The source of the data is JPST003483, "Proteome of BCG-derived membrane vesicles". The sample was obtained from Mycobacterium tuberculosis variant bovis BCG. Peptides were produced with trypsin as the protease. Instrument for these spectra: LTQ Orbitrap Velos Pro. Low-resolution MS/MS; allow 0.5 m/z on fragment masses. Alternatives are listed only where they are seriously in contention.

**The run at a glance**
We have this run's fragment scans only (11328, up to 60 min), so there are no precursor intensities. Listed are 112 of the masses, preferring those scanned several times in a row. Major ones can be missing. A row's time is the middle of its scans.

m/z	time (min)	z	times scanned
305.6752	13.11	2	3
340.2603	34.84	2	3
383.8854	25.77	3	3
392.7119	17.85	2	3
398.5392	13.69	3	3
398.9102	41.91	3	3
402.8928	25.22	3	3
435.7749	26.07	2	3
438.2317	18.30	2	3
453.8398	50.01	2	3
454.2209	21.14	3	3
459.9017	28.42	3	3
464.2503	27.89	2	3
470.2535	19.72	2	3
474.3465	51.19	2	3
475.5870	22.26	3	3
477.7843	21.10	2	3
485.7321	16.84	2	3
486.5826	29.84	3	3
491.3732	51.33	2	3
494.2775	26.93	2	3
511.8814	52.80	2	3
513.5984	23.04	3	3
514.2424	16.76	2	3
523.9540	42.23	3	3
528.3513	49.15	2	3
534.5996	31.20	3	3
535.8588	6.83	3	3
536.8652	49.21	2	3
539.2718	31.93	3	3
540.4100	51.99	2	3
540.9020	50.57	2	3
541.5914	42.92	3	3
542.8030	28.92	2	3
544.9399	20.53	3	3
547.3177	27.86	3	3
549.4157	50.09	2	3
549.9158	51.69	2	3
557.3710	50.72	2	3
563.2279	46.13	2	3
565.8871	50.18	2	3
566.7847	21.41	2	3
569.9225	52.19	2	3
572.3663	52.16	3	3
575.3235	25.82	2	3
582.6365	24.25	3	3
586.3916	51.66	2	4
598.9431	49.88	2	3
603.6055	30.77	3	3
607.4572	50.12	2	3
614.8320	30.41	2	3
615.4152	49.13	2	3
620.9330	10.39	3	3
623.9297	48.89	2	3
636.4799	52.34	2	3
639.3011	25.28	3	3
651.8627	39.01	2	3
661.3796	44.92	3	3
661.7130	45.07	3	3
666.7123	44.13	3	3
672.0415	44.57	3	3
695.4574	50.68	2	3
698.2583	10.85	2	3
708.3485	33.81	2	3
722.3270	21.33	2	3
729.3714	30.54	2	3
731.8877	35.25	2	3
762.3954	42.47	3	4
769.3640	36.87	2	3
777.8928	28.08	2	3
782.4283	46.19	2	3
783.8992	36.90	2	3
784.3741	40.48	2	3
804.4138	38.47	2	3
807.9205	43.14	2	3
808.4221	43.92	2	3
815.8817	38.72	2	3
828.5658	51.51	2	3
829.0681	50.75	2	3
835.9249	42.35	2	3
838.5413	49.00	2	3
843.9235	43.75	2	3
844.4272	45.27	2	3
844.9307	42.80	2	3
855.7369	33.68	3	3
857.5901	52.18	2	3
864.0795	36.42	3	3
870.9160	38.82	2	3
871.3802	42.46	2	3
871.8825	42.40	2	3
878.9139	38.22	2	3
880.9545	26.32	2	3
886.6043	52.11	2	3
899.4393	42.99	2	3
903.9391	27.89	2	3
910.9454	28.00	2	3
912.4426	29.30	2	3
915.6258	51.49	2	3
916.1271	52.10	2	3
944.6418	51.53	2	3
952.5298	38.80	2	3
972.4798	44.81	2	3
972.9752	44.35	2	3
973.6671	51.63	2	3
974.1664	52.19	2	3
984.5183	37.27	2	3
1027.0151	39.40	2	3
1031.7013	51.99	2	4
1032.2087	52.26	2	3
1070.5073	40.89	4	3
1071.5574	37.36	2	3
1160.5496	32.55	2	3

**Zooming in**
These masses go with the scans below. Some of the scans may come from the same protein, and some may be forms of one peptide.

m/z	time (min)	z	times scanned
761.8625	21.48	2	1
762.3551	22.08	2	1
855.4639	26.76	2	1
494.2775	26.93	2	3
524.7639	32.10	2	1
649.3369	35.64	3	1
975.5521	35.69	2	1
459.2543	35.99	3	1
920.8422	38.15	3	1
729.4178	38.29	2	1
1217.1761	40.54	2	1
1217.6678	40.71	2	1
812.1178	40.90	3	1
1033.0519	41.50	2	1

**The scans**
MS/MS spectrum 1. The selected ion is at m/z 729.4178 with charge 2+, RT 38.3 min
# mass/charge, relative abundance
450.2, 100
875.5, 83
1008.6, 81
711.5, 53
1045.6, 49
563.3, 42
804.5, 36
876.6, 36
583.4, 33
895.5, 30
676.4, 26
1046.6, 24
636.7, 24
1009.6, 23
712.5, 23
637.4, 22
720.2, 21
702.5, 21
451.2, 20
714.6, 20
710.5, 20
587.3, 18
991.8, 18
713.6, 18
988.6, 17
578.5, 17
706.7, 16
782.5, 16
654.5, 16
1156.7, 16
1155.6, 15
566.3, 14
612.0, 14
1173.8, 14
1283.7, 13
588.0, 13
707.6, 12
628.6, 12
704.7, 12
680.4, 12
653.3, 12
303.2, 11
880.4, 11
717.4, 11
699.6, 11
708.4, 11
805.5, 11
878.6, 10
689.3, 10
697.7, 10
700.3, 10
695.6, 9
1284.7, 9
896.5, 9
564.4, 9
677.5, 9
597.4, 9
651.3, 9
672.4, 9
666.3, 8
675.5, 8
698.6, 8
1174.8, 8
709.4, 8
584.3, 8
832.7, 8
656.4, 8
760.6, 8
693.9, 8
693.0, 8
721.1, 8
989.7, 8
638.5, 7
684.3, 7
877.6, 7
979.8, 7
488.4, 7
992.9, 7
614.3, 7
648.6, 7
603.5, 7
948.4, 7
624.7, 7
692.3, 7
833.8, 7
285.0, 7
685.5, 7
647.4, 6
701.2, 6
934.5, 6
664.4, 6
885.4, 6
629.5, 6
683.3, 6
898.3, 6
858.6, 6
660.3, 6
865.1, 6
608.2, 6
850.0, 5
Top hit: GQVQGIAQLLFQR
Probability correct: 99%
Source protein: Uncharacterized protein Rv2203 (Rv2203, P9WLI7)
Fragment ions: y3 = 450.2 | y7 = 875.5 | b10 = 1008.6 | y9 = 1045.6 | y4 = 563.3 | y6 = 804.5 | y7 isotope = 876.6 | b6 = 583.4 | b9 = 895.5 | y5 = 676.4 | y9 isotope = 1046.6 | b10 isotope = 1009.6 | b7-NH3 = 637.4 | y3 isotope = 451.2 | y10++ = 587.3 | y8 = 988.6 | b8 = 782.5 | b7 = 654.5 | y10-NH3 = 1156.7 | b11 = 1155.6 | b6-NH3 = 566.3 | y10 = 1173.8 | b12 = 1283.7 | y2 = 303.2 | y6 isotope = 805.5 | b12 isotope = 1284.7 | b9 isotope = 896.5 | y4 isotope = 564.4 | y5 isotope = 677.5 | y10 isotope = 1174.8 | b6 isotope = 584.3 | y8 isotope = 989.7 | b7-NH3 isotope = 638.5

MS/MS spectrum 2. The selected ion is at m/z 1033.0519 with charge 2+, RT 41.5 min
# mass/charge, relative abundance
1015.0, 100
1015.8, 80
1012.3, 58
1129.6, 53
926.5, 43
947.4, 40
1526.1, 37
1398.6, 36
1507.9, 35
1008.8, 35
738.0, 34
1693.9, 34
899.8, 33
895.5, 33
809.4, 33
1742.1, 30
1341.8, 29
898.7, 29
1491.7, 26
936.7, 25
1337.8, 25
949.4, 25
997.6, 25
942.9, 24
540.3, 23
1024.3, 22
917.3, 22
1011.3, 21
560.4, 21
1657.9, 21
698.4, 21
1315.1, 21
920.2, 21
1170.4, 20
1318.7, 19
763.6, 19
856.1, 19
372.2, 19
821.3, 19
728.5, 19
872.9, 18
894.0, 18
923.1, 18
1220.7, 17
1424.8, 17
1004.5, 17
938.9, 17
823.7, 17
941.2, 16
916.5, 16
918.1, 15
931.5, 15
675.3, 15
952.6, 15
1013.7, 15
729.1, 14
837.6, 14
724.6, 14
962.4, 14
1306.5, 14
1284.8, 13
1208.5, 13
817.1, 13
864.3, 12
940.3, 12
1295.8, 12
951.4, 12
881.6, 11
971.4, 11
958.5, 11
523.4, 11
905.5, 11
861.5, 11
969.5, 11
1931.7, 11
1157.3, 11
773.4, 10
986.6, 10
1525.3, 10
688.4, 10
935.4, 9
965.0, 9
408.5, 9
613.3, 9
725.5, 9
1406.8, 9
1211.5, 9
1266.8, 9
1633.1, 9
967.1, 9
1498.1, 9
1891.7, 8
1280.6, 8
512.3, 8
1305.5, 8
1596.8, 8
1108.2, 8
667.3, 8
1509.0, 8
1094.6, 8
Top hit: LPITLWIVDTNASTPAPAAN
Probability correct: 99%
Source protein: Putative diacylated glycolipid transporter LprF (lprF, P9WK47)
Fragment ions: y11 = 1015.0 | y11 isotope = 1015.8 | y12 = 1129.6 | b14 = 1526.1 | b14-H2O = 1507.9 | b16 = 1693.9 | y17 = 1742.1 | y14 = 1341.8 | b8 = 936.7 | b12 = 1337.8 | y11-NH3 = 997.6 | y6 = 540.3 | p-H2O++ = 1024.3 | y4 = 372.2 | y8 = 728.5 | b13 = 1424.8 | b7 = 837.6 | b6 = 724.6 | y6-NH3 = 523.4 | b13-H2O = 1406.8 | b11 = 1266.8

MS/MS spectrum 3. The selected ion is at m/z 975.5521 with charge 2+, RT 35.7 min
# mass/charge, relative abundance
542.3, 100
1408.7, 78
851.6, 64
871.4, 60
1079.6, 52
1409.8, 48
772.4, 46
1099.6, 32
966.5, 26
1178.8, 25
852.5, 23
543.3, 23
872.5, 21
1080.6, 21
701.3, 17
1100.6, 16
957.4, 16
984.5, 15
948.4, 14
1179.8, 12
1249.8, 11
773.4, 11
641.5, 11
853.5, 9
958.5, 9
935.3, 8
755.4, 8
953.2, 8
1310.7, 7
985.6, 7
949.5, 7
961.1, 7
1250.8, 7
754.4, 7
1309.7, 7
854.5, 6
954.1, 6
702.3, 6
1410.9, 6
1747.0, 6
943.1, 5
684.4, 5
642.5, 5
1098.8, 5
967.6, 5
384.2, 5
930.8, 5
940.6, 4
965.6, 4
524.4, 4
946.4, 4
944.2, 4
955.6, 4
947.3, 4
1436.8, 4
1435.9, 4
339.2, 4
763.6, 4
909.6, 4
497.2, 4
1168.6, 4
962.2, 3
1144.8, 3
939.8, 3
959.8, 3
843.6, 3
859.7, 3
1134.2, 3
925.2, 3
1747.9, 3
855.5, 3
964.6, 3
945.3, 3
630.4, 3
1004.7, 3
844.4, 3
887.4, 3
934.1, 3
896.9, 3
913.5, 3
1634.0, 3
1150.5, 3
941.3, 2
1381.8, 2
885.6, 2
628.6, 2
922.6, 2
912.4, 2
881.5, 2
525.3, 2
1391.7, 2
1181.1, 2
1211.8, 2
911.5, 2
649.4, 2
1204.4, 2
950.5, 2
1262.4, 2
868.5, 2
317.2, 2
Top hit: [+57.0215]-VSGTIDAAVIDPIVPQLGK
Probability correct: 75%
Not ruled out: something else (prob. 25%)
Source protein: Putative diacylated glycolipid transporter LprF (lprF, P9WK47), if the peptide is right
Fragment ions: y5 = 542.3 | b14 = 1408.7 | y8 = 851.6 | b9 = 871.4 | y10 = 1079.6 | b14 isotope = 1409.8 | b8 = 772.4 | b11 = 1099.6 | y11 = 1178.8 | y8 isotope = 852.5 | y5 isotope = 543.3 | b9 isotope = 872.5 | y10 isotope = 1080.6 | b7 = 701.3 | b11 isotope = 1100.6 | b10 = 984.5 | y9-H2O = 948.4 | y11 isotope = 1179.8 | y12 = 1249.8 | b8 isotope = 773.4 | y6 = 641.5 | b10 isotope = 985.6 | y12 isotope = 1250.8 | b13 = 1309.7 | b7 isotope = 702.3 | b17 = 1747.0 | y6 isotope = 642.5 | b4-H2O = 384.2 | y5-H2O = 524.4 | y14 isotope = 1436.8 | y14 = 1435.9 | b5-H2O = 497.2 | a12 = 1168.6 | b17 isotope = 1747.9 | b6 = 630.4 | b16 = 1634.0 | y3 = 317.2

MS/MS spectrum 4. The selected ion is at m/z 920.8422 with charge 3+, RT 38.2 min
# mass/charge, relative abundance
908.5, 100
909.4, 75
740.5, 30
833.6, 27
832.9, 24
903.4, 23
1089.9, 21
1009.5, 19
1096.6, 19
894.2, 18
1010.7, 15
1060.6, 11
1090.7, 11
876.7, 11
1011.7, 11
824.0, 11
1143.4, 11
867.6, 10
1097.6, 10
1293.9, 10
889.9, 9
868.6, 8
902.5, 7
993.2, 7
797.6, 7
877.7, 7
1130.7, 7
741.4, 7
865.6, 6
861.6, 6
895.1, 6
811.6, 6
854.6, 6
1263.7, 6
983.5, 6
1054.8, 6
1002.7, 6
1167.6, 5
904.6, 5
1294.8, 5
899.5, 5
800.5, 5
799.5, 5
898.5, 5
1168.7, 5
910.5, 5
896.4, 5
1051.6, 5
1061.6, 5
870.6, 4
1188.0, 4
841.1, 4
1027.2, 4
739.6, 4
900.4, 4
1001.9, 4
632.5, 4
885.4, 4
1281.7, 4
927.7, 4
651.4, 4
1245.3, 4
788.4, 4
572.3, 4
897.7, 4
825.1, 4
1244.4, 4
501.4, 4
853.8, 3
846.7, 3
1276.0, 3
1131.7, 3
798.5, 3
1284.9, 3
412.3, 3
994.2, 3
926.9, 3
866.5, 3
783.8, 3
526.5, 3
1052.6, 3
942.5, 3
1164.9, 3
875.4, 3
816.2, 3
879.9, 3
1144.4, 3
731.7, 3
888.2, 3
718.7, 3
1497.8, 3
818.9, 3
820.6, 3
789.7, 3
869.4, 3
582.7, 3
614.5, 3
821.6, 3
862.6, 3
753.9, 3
Top hit: GGGRLPITLWIVDTNASTPAPAANLVR
Probability correct: 99%
Source protein: Putative diacylated glycolipid transporter LprF (lprF, P9WK47)
Fragment ions: y9 = 908.5 | y9 isotope = 909.4 | y7 or b14++ = 740.5 | b16++ = 832.9 | y10 = 1009.5 | y11 = 1096.6 | b17++ = 876.7 | b16-H2O++ = 824.0 | b17-H2O++ = 867.6 | y11 isotope = 1097.6 | b26++ = 1293.9 | b9 = 865.6 | y8 = 811.6 | b12 = 1263.7 | y12 = 1167.6 | y12 isotope = 1168.7 | b10 = 1051.6 | y13 = 1281.7 | b7 = 651.4 | y5 = 572.3 | y4 = 501.4 | b9 isotope = 866.5 | b10 isotope = 1052.6 | y15 = 1497.8

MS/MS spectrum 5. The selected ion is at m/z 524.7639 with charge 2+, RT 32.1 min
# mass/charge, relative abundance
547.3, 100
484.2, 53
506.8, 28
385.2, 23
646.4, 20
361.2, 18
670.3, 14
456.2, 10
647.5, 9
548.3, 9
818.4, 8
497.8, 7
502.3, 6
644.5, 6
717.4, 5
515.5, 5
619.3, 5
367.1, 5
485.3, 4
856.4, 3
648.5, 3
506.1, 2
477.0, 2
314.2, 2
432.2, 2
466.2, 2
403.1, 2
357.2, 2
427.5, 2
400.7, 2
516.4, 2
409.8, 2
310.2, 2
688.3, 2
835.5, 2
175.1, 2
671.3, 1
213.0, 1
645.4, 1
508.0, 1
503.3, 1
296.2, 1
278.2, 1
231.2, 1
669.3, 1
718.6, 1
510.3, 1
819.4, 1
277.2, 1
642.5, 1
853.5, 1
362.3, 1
Top hit: ETTAVWWR
Probability correct: 99%
Source protein: Polyprenol-phosphate-mannose-dependent alpha-(1-2)-phosphatidylinositol mannoside mannosyltransferase (Rv2181, P9WMZ9)
Fragment ions: y3 = 547.3 | b5-H2O = 484.2 | b4-H2O = 385.2 | y4 = 646.4 | y2 = 361.2 | b6-H2O = 670.3 | y4 isotope = 647.5 | y3 isotope = 548.3 | y6 = 818.4 | b5 = 502.3 | y5 = 717.4 | b7-H2O = 856.4 | b3-H2O = 314.2 | b6-H2O isotope = 671.3 | b5 isotope = 503.3 | y6 isotope = 819.4 | y2 isotope = 362.3

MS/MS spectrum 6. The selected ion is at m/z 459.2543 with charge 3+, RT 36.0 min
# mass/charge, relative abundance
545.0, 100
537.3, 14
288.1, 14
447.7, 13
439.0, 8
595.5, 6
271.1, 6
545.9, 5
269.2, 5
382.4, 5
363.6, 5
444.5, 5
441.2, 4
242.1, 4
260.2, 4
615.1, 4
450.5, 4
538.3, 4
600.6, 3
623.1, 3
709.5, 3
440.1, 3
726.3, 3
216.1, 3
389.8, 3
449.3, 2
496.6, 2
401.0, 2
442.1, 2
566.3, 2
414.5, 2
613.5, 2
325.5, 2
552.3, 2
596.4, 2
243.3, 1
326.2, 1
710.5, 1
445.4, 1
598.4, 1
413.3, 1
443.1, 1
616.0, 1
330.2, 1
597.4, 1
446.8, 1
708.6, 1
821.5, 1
Top hit: WTPIDLLPQHR
Probability correct: 99%
Source protein: Polyprenol-phosphate-mannose-dependent alpha-(1-2)-phosphatidylinositol mannoside mannosyltransferase (Rv2181, P9WMZ9)
Fragment ions: y9++ = 545.0 | y4 = 537.3 | b2 = 288.1 | y10++ = 595.5 | y4++ = 269.2 | y6++ = 382.4 | a2 = 260.2 | y4 isotope = 538.3 | b6 = 726.3

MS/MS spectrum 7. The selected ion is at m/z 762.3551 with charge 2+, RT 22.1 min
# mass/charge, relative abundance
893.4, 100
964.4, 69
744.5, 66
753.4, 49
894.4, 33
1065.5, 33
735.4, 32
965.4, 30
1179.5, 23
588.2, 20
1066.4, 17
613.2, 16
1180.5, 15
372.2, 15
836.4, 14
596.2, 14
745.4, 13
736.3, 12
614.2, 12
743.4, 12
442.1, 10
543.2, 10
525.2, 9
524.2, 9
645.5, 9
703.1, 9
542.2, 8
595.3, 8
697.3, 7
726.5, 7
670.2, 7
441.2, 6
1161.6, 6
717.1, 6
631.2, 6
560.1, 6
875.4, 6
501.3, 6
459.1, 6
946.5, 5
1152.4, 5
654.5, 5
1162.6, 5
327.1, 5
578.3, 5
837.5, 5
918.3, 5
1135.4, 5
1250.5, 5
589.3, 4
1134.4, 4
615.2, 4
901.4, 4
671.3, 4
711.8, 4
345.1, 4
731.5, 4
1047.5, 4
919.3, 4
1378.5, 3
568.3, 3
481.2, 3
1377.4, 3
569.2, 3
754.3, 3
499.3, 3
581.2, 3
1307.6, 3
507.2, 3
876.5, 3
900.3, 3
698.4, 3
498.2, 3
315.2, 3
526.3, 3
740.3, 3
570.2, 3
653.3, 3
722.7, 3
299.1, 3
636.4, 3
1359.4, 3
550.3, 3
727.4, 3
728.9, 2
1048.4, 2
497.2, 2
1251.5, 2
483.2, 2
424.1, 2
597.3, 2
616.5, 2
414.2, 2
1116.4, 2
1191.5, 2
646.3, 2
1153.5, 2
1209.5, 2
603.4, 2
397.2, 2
Top hit: TN[+0.9840]GANTAGTFSEGPAK
Probability correct: 98%
Source protein: Uncharacterized protein Rv2203 (Rv2203, P9WLI7)
Fragment ions: y9 = 893.4 | y10 = 964.4 | p-H2O++ = 753.4 | y9 isotope = 894.4 | y11 = 1065.5 | y7 = 735.4 | y10 isotope = 965.4 | y12 = 1179.5 | y6 = 588.2 | y11 isotope = 1066.4 | b7-H2O = 613.2 | y12 isotope = 1180.5 | y4 = 372.2 | y8 = 836.4 | y7 isotope = 736.3 | b5-NH3 = 442.1 | b6-NH3 = 543.2 | y11-H2O++ = 524.2 | y14-H2O++ = 645.5 | b6-H2O = 542.2 | b8-H2O = 670.2 | b5-H2O = 441.2 | y12-H2O = 1161.6 | b7 = 631.2 | b6 = 560.1 | y9-H2O = 875.4 | y5 = 501.3 | b5 = 459.1 | y10-H2O = 946.5 | b12 = 1152.4 | b4-H2O = 327.1 | y8 isotope = 837.5 | b10-H2O = 918.3 | b12-NH3 = 1135.4 | y13 = 1250.5 | y6 isotope = 589.3 | b12-H2O = 1134.4 | b4 = 345.1 | y11-H2O = 1047.5 | y14 = 1307.6 | y9-H2O isotope = 876.5 | y3 = 315.2 | y13 isotope = 1251.5 | b13-H2O = 1191.5 | b12 isotope = 1153.5 | b13 = 1209.5

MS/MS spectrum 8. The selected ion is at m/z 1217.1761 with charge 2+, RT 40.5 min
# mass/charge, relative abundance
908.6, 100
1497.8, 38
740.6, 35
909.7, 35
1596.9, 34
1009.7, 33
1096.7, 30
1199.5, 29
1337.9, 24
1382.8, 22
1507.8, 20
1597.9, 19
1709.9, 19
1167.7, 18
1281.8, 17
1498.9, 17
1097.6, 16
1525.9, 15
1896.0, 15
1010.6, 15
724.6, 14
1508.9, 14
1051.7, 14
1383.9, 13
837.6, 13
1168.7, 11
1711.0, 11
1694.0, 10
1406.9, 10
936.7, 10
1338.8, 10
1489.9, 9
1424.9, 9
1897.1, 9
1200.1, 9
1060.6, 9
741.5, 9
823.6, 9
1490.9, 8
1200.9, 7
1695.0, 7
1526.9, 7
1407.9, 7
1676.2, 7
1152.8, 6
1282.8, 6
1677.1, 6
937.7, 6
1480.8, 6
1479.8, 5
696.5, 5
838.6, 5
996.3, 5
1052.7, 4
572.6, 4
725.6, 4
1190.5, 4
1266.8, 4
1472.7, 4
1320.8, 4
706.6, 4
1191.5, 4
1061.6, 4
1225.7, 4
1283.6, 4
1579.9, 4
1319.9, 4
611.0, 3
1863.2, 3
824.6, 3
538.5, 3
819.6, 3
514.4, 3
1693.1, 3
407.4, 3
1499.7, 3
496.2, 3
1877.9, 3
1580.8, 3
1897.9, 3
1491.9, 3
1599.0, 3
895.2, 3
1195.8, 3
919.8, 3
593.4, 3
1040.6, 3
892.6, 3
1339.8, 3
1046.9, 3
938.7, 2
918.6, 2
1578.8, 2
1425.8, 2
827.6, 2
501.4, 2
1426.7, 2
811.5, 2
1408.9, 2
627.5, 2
Relative to scan 4, the neutral mass is about 327.17 Da lighter. Shared peaks include scan 4's y5, y8, y9, y10, y11, y12, y13 and y15. Shifted by that mass: that scan's b9 to 538.5 (b5 here), b10 to 724.6 (b6 here), b12 to 936.7 (b8 here).
Top hit: LPITLWIVDTNASTPAPAANLVR
Probability correct: 99%
Source protein: Putative diacylated glycolipid transporter LprF (lprF, P9WK47)
Fragment ions: y9 = 908.6 | y15 = 1497.8 | y7 = 740.6 | y9 isotope = 909.7 | y16 = 1596.9 | y10 = 1009.7 | y11 = 1096.7 | b12 = 1337.9 | y14 = 1382.8 | b14-H2O = 1507.8 | y16 isotope = 1597.9 | y17 = 1709.9 | y12 = 1167.7 | y13 = 1281.8 | y15 isotope = 1498.9 | y11 isotope = 1097.6 | b14 = 1525.9 | y18 = 1896.0 | y10 isotope = 1010.6 | b6 = 724.6 | b9 = 1051.7 | y14 isotope = 1383.9 | b7 = 837.6 | y12 isotope = 1168.7 | y17 isotope = 1711.0 | b16 = 1694.0 | b13-H2O = 1406.9 | b8 = 936.7 | b12 isotope = 1338.8 | b13 = 1424.9 | y18 isotope = 1897.1 | y7 isotope = 741.5 | b16 isotope = 1695.0 | b14 isotope = 1526.9 | b10 = 1152.8 | y13 isotope = 1282.8 | b8 isotope = 937.7 | y15-NH3 = 1480.8 | y15-H2O = 1479.8 | a6 = 696.5 | b7 isotope = 838.6 | b9 isotope = 1052.7 | y5 = 572.6 | b6 isotope = 725.6 | b11 = 1266.8 | b12-NH3 = 1320.8 | b6-H2O = 706.6 | y16-NH3 = 1579.9 | b5 = 538.5 | b7-H2O = 819.6 | b4-H2O = 407.4 | y18-H2O = 1877.9 | y16-NH3 isotope = 1580.8 | b8-H2O = 918.6 | y16-H2O = 1578.8 | b13 isotope = 1425.8 | y4 = 501.4 | y8 = 811.5

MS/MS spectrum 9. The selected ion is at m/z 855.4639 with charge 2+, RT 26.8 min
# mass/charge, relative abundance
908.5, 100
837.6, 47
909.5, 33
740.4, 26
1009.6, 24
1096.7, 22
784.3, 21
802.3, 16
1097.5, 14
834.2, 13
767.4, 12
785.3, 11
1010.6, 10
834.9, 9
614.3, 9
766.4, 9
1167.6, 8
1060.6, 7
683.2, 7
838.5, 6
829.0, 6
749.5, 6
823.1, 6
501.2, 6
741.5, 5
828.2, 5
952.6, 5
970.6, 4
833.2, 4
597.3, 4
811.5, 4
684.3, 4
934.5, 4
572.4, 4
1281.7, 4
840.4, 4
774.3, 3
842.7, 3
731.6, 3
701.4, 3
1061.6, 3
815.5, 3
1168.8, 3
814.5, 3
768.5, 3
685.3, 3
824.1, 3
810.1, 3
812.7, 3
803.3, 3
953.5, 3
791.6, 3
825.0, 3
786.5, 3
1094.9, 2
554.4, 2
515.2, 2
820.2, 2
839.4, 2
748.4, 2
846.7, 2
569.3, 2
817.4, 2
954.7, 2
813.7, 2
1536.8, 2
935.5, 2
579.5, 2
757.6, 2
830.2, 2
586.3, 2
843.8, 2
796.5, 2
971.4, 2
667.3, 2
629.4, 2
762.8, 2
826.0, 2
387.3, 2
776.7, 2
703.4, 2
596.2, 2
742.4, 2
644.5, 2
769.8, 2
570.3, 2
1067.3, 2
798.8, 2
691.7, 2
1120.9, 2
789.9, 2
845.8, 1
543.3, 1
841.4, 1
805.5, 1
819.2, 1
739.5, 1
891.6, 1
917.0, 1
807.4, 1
Against scan 8, the neutral mass is about 723.42 Da lighter. Recurring here: that scan's y5, y7, y8, y9, y10, y11, y12 and y13. Shifted by that mass: that scan's b12 to 614.3 (b6 here), b13 to 701.4 (b7 here), b14 to 802.3 (b8 here), b16 to 970.6 (b10 here).
Top hit: IVDTNASTPAPAANLVR
Probability correct: 99%
Source protein: Putative diacylated glycolipid transporter LprF (lprF, P9WK47)
Fragment ions: y9 = 908.5 | y9 isotope = 909.5 | y7 = 740.4 | y10 = 1009.6 | y11 = 1096.7 | b8-H2O = 784.3 | b8 = 802.3 | y11 isotope = 1097.5 | y10 isotope = 1010.6 | b6 = 614.3 | y12 = 1167.6 | y15++ = 749.5 | y4 = 501.2 | y7 isotope = 741.5 | b10 = 970.6 | b6-NH3 = 597.3 | y8 = 811.5 | y5 = 572.4 | y13 = 1281.7 | b7 = 701.4 | y12 isotope = 1168.8 | b8 isotope = 803.3 | y5-H2O = 554.4 | a5 = 515.2 | b10 isotope = 971.4 | y3 = 387.3

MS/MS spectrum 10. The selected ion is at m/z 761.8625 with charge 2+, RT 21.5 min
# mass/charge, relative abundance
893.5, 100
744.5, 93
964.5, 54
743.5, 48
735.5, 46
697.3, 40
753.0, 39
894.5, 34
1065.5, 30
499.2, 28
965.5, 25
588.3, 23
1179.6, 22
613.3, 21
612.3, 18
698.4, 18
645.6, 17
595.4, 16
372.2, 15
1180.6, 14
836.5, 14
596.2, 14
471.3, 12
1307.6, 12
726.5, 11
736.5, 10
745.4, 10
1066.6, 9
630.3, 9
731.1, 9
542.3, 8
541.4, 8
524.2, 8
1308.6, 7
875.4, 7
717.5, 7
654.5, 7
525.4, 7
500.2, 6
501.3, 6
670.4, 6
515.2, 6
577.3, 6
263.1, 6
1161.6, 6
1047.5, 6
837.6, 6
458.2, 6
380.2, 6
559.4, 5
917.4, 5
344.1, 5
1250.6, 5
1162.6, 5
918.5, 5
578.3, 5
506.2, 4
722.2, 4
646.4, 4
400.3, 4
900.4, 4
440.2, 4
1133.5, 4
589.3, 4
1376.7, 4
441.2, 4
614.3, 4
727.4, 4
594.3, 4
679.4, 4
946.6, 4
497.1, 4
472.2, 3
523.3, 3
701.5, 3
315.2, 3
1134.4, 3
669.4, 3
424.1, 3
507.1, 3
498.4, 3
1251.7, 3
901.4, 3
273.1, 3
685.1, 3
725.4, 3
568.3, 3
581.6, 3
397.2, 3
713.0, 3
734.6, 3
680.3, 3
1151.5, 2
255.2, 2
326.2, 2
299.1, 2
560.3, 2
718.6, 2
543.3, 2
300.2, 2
Against scan 7, this peptide measures about 0.99 Da lighter. Shared peaks include that scan's y7, y8, y9, y10, y11, y12, y13 and y14.
Top hit: TNGANTAGTFSEGPAK
Probability correct: 99%
Source protein: Uncharacterized protein Rv2203 (Rv2203, P9WLI7)
Fragment ions: y9 = 893.5 | y10 = 964.5 | y7 = 735.5 | p-H2O++ = 753.0 | y9 isotope = 894.5 | y11 = 1065.5 | y10 isotope = 965.5 | y6 = 588.3 | y12 = 1179.6 | b7-NH3 = 613.3 | b7-H2O = 612.3 | y4 = 372.2 | y12 isotope = 1180.6 | y8 = 836.5 | y14 = 1307.6 | y7 isotope = 736.5 | y11 isotope = 1066.6 | b7 = 630.3 | b6-NH3 = 542.3 | y14 isotope = 1308.6 | y9-H2O = 875.4 | y5 = 501.3 | b8-NH3 = 670.4 | y12-H2O = 1161.6 | y11-H2O = 1047.5 | y8 isotope = 837.6 | b5 = 458.2 | b6 = 559.4 | b10-H2O = 917.4 | b4 = 344.1 | y13 = 1250.6 | b5-H2O = 440.2 | b12-H2O = 1133.5 | y6 isotope = 589.3 | b15 = 1376.7 | b7-NH3 isotope = 614.3 | y3 = 315.2 | b8-H2O = 669.4 | y13 isotope = 1251.7 | b3 = 273.1 | b12 = 1151.5 | b3-H2O = 255.2 | b4-H2O = 326.2 | b6 isotope = 560.3 | b6-NH3 isotope = 543.3

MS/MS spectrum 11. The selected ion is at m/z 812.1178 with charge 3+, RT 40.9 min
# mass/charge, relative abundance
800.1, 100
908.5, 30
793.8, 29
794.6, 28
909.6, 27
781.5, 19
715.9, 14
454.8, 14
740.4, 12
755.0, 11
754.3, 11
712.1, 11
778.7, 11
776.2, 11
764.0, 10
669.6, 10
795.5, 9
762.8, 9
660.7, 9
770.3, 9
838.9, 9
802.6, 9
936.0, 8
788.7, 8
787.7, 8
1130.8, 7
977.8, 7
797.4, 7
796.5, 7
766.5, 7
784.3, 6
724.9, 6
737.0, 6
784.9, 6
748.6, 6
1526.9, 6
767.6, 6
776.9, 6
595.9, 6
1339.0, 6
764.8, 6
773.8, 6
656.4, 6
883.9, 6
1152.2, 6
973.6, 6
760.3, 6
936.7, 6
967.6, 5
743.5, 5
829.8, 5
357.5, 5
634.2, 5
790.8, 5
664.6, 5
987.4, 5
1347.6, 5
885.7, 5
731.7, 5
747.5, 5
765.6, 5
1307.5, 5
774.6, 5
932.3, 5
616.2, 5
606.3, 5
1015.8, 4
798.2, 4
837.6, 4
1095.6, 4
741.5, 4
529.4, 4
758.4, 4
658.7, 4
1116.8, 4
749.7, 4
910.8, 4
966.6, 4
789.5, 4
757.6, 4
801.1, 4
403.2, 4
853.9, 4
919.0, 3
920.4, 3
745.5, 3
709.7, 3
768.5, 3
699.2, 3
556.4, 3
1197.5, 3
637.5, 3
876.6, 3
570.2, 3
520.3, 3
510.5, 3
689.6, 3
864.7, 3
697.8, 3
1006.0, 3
Against scan 8, the neutral mass is about 0.99 Da heavier. Shared peaks include scan 8's b7, y7 and y9.
Top hit: LPITLWIVDTN[+0.9840]ASTPAPAANLVR
Probability correct: 70%
Not ruled out: something else (prob. 30%)
Source protein: Putative diacylated glycolipid transporter LprF (lprF, P9WK47), if the peptide is right
Fragment ions: y9 = 908.5 | y9++ = 454.8 | y7 = 740.4 | b14-H2O++ = 755.0 | b14++ = 764.0 | b12-H2O++ = 660.7 | b16-H2O++ = 838.9 | b14 = 1526.9 | b7 = 837.6 | y7 isotope = 741.5 | b5-H2O = 520.3

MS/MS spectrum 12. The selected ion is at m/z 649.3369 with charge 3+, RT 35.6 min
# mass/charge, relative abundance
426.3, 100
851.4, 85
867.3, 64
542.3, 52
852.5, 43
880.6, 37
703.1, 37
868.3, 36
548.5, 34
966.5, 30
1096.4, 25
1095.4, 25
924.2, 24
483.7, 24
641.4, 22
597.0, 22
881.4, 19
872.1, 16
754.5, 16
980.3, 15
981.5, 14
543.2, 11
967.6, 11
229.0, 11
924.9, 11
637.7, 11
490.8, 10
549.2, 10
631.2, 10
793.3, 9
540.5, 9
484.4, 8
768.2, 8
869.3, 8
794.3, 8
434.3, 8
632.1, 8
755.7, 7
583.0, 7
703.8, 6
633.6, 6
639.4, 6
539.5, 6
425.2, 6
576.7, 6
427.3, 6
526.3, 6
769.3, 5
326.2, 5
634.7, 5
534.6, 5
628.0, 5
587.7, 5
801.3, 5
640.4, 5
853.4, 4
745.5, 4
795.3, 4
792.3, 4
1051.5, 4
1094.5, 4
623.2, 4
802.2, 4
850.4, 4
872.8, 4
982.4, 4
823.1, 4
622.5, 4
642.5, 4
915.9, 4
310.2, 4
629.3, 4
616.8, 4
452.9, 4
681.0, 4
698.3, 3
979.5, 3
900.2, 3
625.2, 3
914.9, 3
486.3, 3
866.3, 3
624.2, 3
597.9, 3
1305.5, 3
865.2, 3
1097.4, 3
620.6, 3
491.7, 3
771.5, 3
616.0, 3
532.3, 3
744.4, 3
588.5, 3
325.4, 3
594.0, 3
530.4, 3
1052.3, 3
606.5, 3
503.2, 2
Top hit: VSGTIDAAVIDPIVPQLGK and an iron(III) ion in place of three protons (+52.911 Da), position not fixed by the fragments
Probability correct: 90%
Source protein: Putative diacylated glycolipid transporter LprF (lprF, P9WK47)
Fragment ions: y8++ = 426.3 | y8 = 851.4 | b9 = 867.3 | y5 = 542.3 | y8 isotope = 852.5 | y17++ = 880.6 | b14++ = 703.1 | b9 isotope = 868.3 | b11++ = 548.5 | y9 = 966.5 | b11 = 1095.4 | y18++ = 924.2 | y9++ = 483.7 | y6 = 641.4 | b12++ = 597.0 | b17++ = 872.1 | y7 = 754.5 | b10 = 980.3 | y5 isotope = 543.2 | y9 isotope = 967.6 | b10++ = 490.8 | y10++ = 540.5 | b8 = 768.2 | y7 isotope = 755.7 | y15++ = 801.3 | y6 isotope = 642.5 | b13 = 1305.5

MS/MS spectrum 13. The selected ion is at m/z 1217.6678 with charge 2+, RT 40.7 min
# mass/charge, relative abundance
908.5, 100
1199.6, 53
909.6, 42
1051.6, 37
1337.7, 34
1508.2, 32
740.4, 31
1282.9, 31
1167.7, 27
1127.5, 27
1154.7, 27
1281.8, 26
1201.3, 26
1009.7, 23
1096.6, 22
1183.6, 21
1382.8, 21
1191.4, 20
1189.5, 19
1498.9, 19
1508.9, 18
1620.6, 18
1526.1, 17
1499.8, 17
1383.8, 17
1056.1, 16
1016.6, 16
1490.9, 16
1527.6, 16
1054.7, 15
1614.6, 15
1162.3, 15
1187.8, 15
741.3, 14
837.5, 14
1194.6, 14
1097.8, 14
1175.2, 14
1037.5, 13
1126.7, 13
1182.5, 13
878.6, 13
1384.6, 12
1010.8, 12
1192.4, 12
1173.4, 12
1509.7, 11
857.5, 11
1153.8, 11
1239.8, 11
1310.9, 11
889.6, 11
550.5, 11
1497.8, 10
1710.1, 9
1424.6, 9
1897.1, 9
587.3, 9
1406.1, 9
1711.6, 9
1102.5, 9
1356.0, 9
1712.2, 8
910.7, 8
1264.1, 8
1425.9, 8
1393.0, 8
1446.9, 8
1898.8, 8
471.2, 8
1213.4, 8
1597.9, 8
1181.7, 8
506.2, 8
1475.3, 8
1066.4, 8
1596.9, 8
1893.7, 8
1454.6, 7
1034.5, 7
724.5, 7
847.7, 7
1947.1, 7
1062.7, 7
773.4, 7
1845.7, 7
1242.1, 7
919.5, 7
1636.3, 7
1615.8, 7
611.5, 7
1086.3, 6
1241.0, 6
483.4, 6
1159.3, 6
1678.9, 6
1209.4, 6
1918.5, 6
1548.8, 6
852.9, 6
Top hit: LPITLWIVDTNASTPAPAANLVR isolated at M+1
Probability correct: 50%
Not ruled out: LPITLWIVDTN[+0.9840]ASTPAPAANLVR (prob. 35%); something else (prob. 15%)
Source protein: Putative diacylated glycolipid transporter LprF (lprF, P9WK47)
Fragment ions for the leading candidate: y9 = 908.5 | y9 isotope = 909.6 | b9 = 1051.6 | b12 = 1337.7 | y7 = 740.4 | y12 = 1167.7 | y13 = 1281.8 | y10 = 1009.7 | y11 = 1096.6 | y14 = 1382.8 | b14-NH3 = 1508.9 | y14 isotope = 1383.8 | y7 isotope = 741.3 | b7 = 837.5 | y10 isotope = 1010.8 | y15 = 1497.8 | y17 = 1710.1 | y16 isotope = 1597.9 | y16 = 1596.9 | b6 = 724.5 | y4-H2O = 483.4

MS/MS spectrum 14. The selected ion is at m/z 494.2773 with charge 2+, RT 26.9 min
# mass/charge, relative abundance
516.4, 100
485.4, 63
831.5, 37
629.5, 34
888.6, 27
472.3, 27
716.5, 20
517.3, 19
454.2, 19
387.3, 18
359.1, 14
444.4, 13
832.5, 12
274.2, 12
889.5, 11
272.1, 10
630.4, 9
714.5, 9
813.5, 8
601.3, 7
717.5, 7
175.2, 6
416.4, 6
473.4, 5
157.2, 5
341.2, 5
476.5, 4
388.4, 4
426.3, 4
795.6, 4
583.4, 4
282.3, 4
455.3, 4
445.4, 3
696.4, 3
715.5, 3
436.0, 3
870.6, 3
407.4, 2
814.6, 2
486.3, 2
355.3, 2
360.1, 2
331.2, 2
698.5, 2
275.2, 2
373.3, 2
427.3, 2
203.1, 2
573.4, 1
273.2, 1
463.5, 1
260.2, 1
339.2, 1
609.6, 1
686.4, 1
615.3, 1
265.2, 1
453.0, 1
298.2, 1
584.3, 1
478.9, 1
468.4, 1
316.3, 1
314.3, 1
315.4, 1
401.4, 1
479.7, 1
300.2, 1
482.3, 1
Top hit: RC[+57.0215]AQVVVR
Probability correct: 85%
Not ruled out: something else (prob. 15%)
Source protein: Uncharacterized protein (ERS027646_03948, A0A655FWK6)
Fragment ions: b4 = 516.4 | p-H2O++ = 485.4 | y7 = 831.5 | y4 = 472.3 | b4 isotope = 517.3 | y7 isotope = 832.5 | y2 = 274.2 | b6 = 714.5 | b7 = 813.5 | y1 = 175.2 | y7++ = 416.4 | y4 isotope = 473.4 | y1-H2O = 157.2 | b7-H2O = 795.6 | y5-NH3 = 583.4 | b6-H2O = 696.4 | b6 isotope = 715.5 | y3-H2O = 355.3 | y5-NH3 isotope = 584.3

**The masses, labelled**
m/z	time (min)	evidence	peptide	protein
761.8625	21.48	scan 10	TNGANTAGTFSEGPAK	Rv2203
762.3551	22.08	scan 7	TN[+0.9840]GANTAGTFSEGPAK	Rv2203
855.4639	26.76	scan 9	IVDTNASTPAPAANLVR	lprF
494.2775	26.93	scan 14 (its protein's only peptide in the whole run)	RC[+57.0215]AQVVVR	Uncharacterized protein (A0A655FWK6) (rests on one peptide)
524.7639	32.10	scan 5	ETTAVWWR	Rv2181
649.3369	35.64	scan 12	VSGTIDAAVIDPIVPQLGK, carrying an iron(III) ion in place of three protons (+52.911 Da) at an undetermined site	lprF
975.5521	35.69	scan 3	[+57.0215]-VSGTIDAAVIDPIVPQLGK (uncertain)	lprF, if the peptide is right
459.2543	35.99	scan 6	WTPIDLLPQHR	Rv2181
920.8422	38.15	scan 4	GGGRLPITLWIVDTNASTPAPAANLVR	lprF
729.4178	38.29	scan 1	GQVQGIAQLLFQR	Rv2203
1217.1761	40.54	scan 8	LPITLWIVDTNASTPAPAANLVR	lprF
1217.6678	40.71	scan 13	LPITLWIVDTNASTPAPAANLVR isolated at M+1 (uncertain)	lprF
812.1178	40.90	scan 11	LPITLWIVDTN[+0.9840]ASTPAPAANLVR (uncertain)	lprF, if the peptide is right
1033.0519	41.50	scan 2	LPITLWIVDTNASTPAPAAN	lprF

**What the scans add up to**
- Scans 1, 7 and 10: 2 peptides of Uncharacterized protein Rv2203 (Rv2203, P9WLI7). These scans cover residues 99-114 and 202-214 of its 230 residues.
- Scans 2, 4, 8, 9, 12 and 13: 5 peptides of Putative diacylated glycolipid transporter LprF (lprF, P9WK47). These scans cover residues 188-233 of its 261 residues. Scans 3 and 11 may belong here too.
- Scans 5 and 6: 2 peptides of Polyprenol-phosphate-mannose-dependent alpha-(1-2)-phosphatidylinositol mannoside mannosyltransferase (Rv2181, P9WMZ9). These scans cover residues 366-384 of its 427 residues.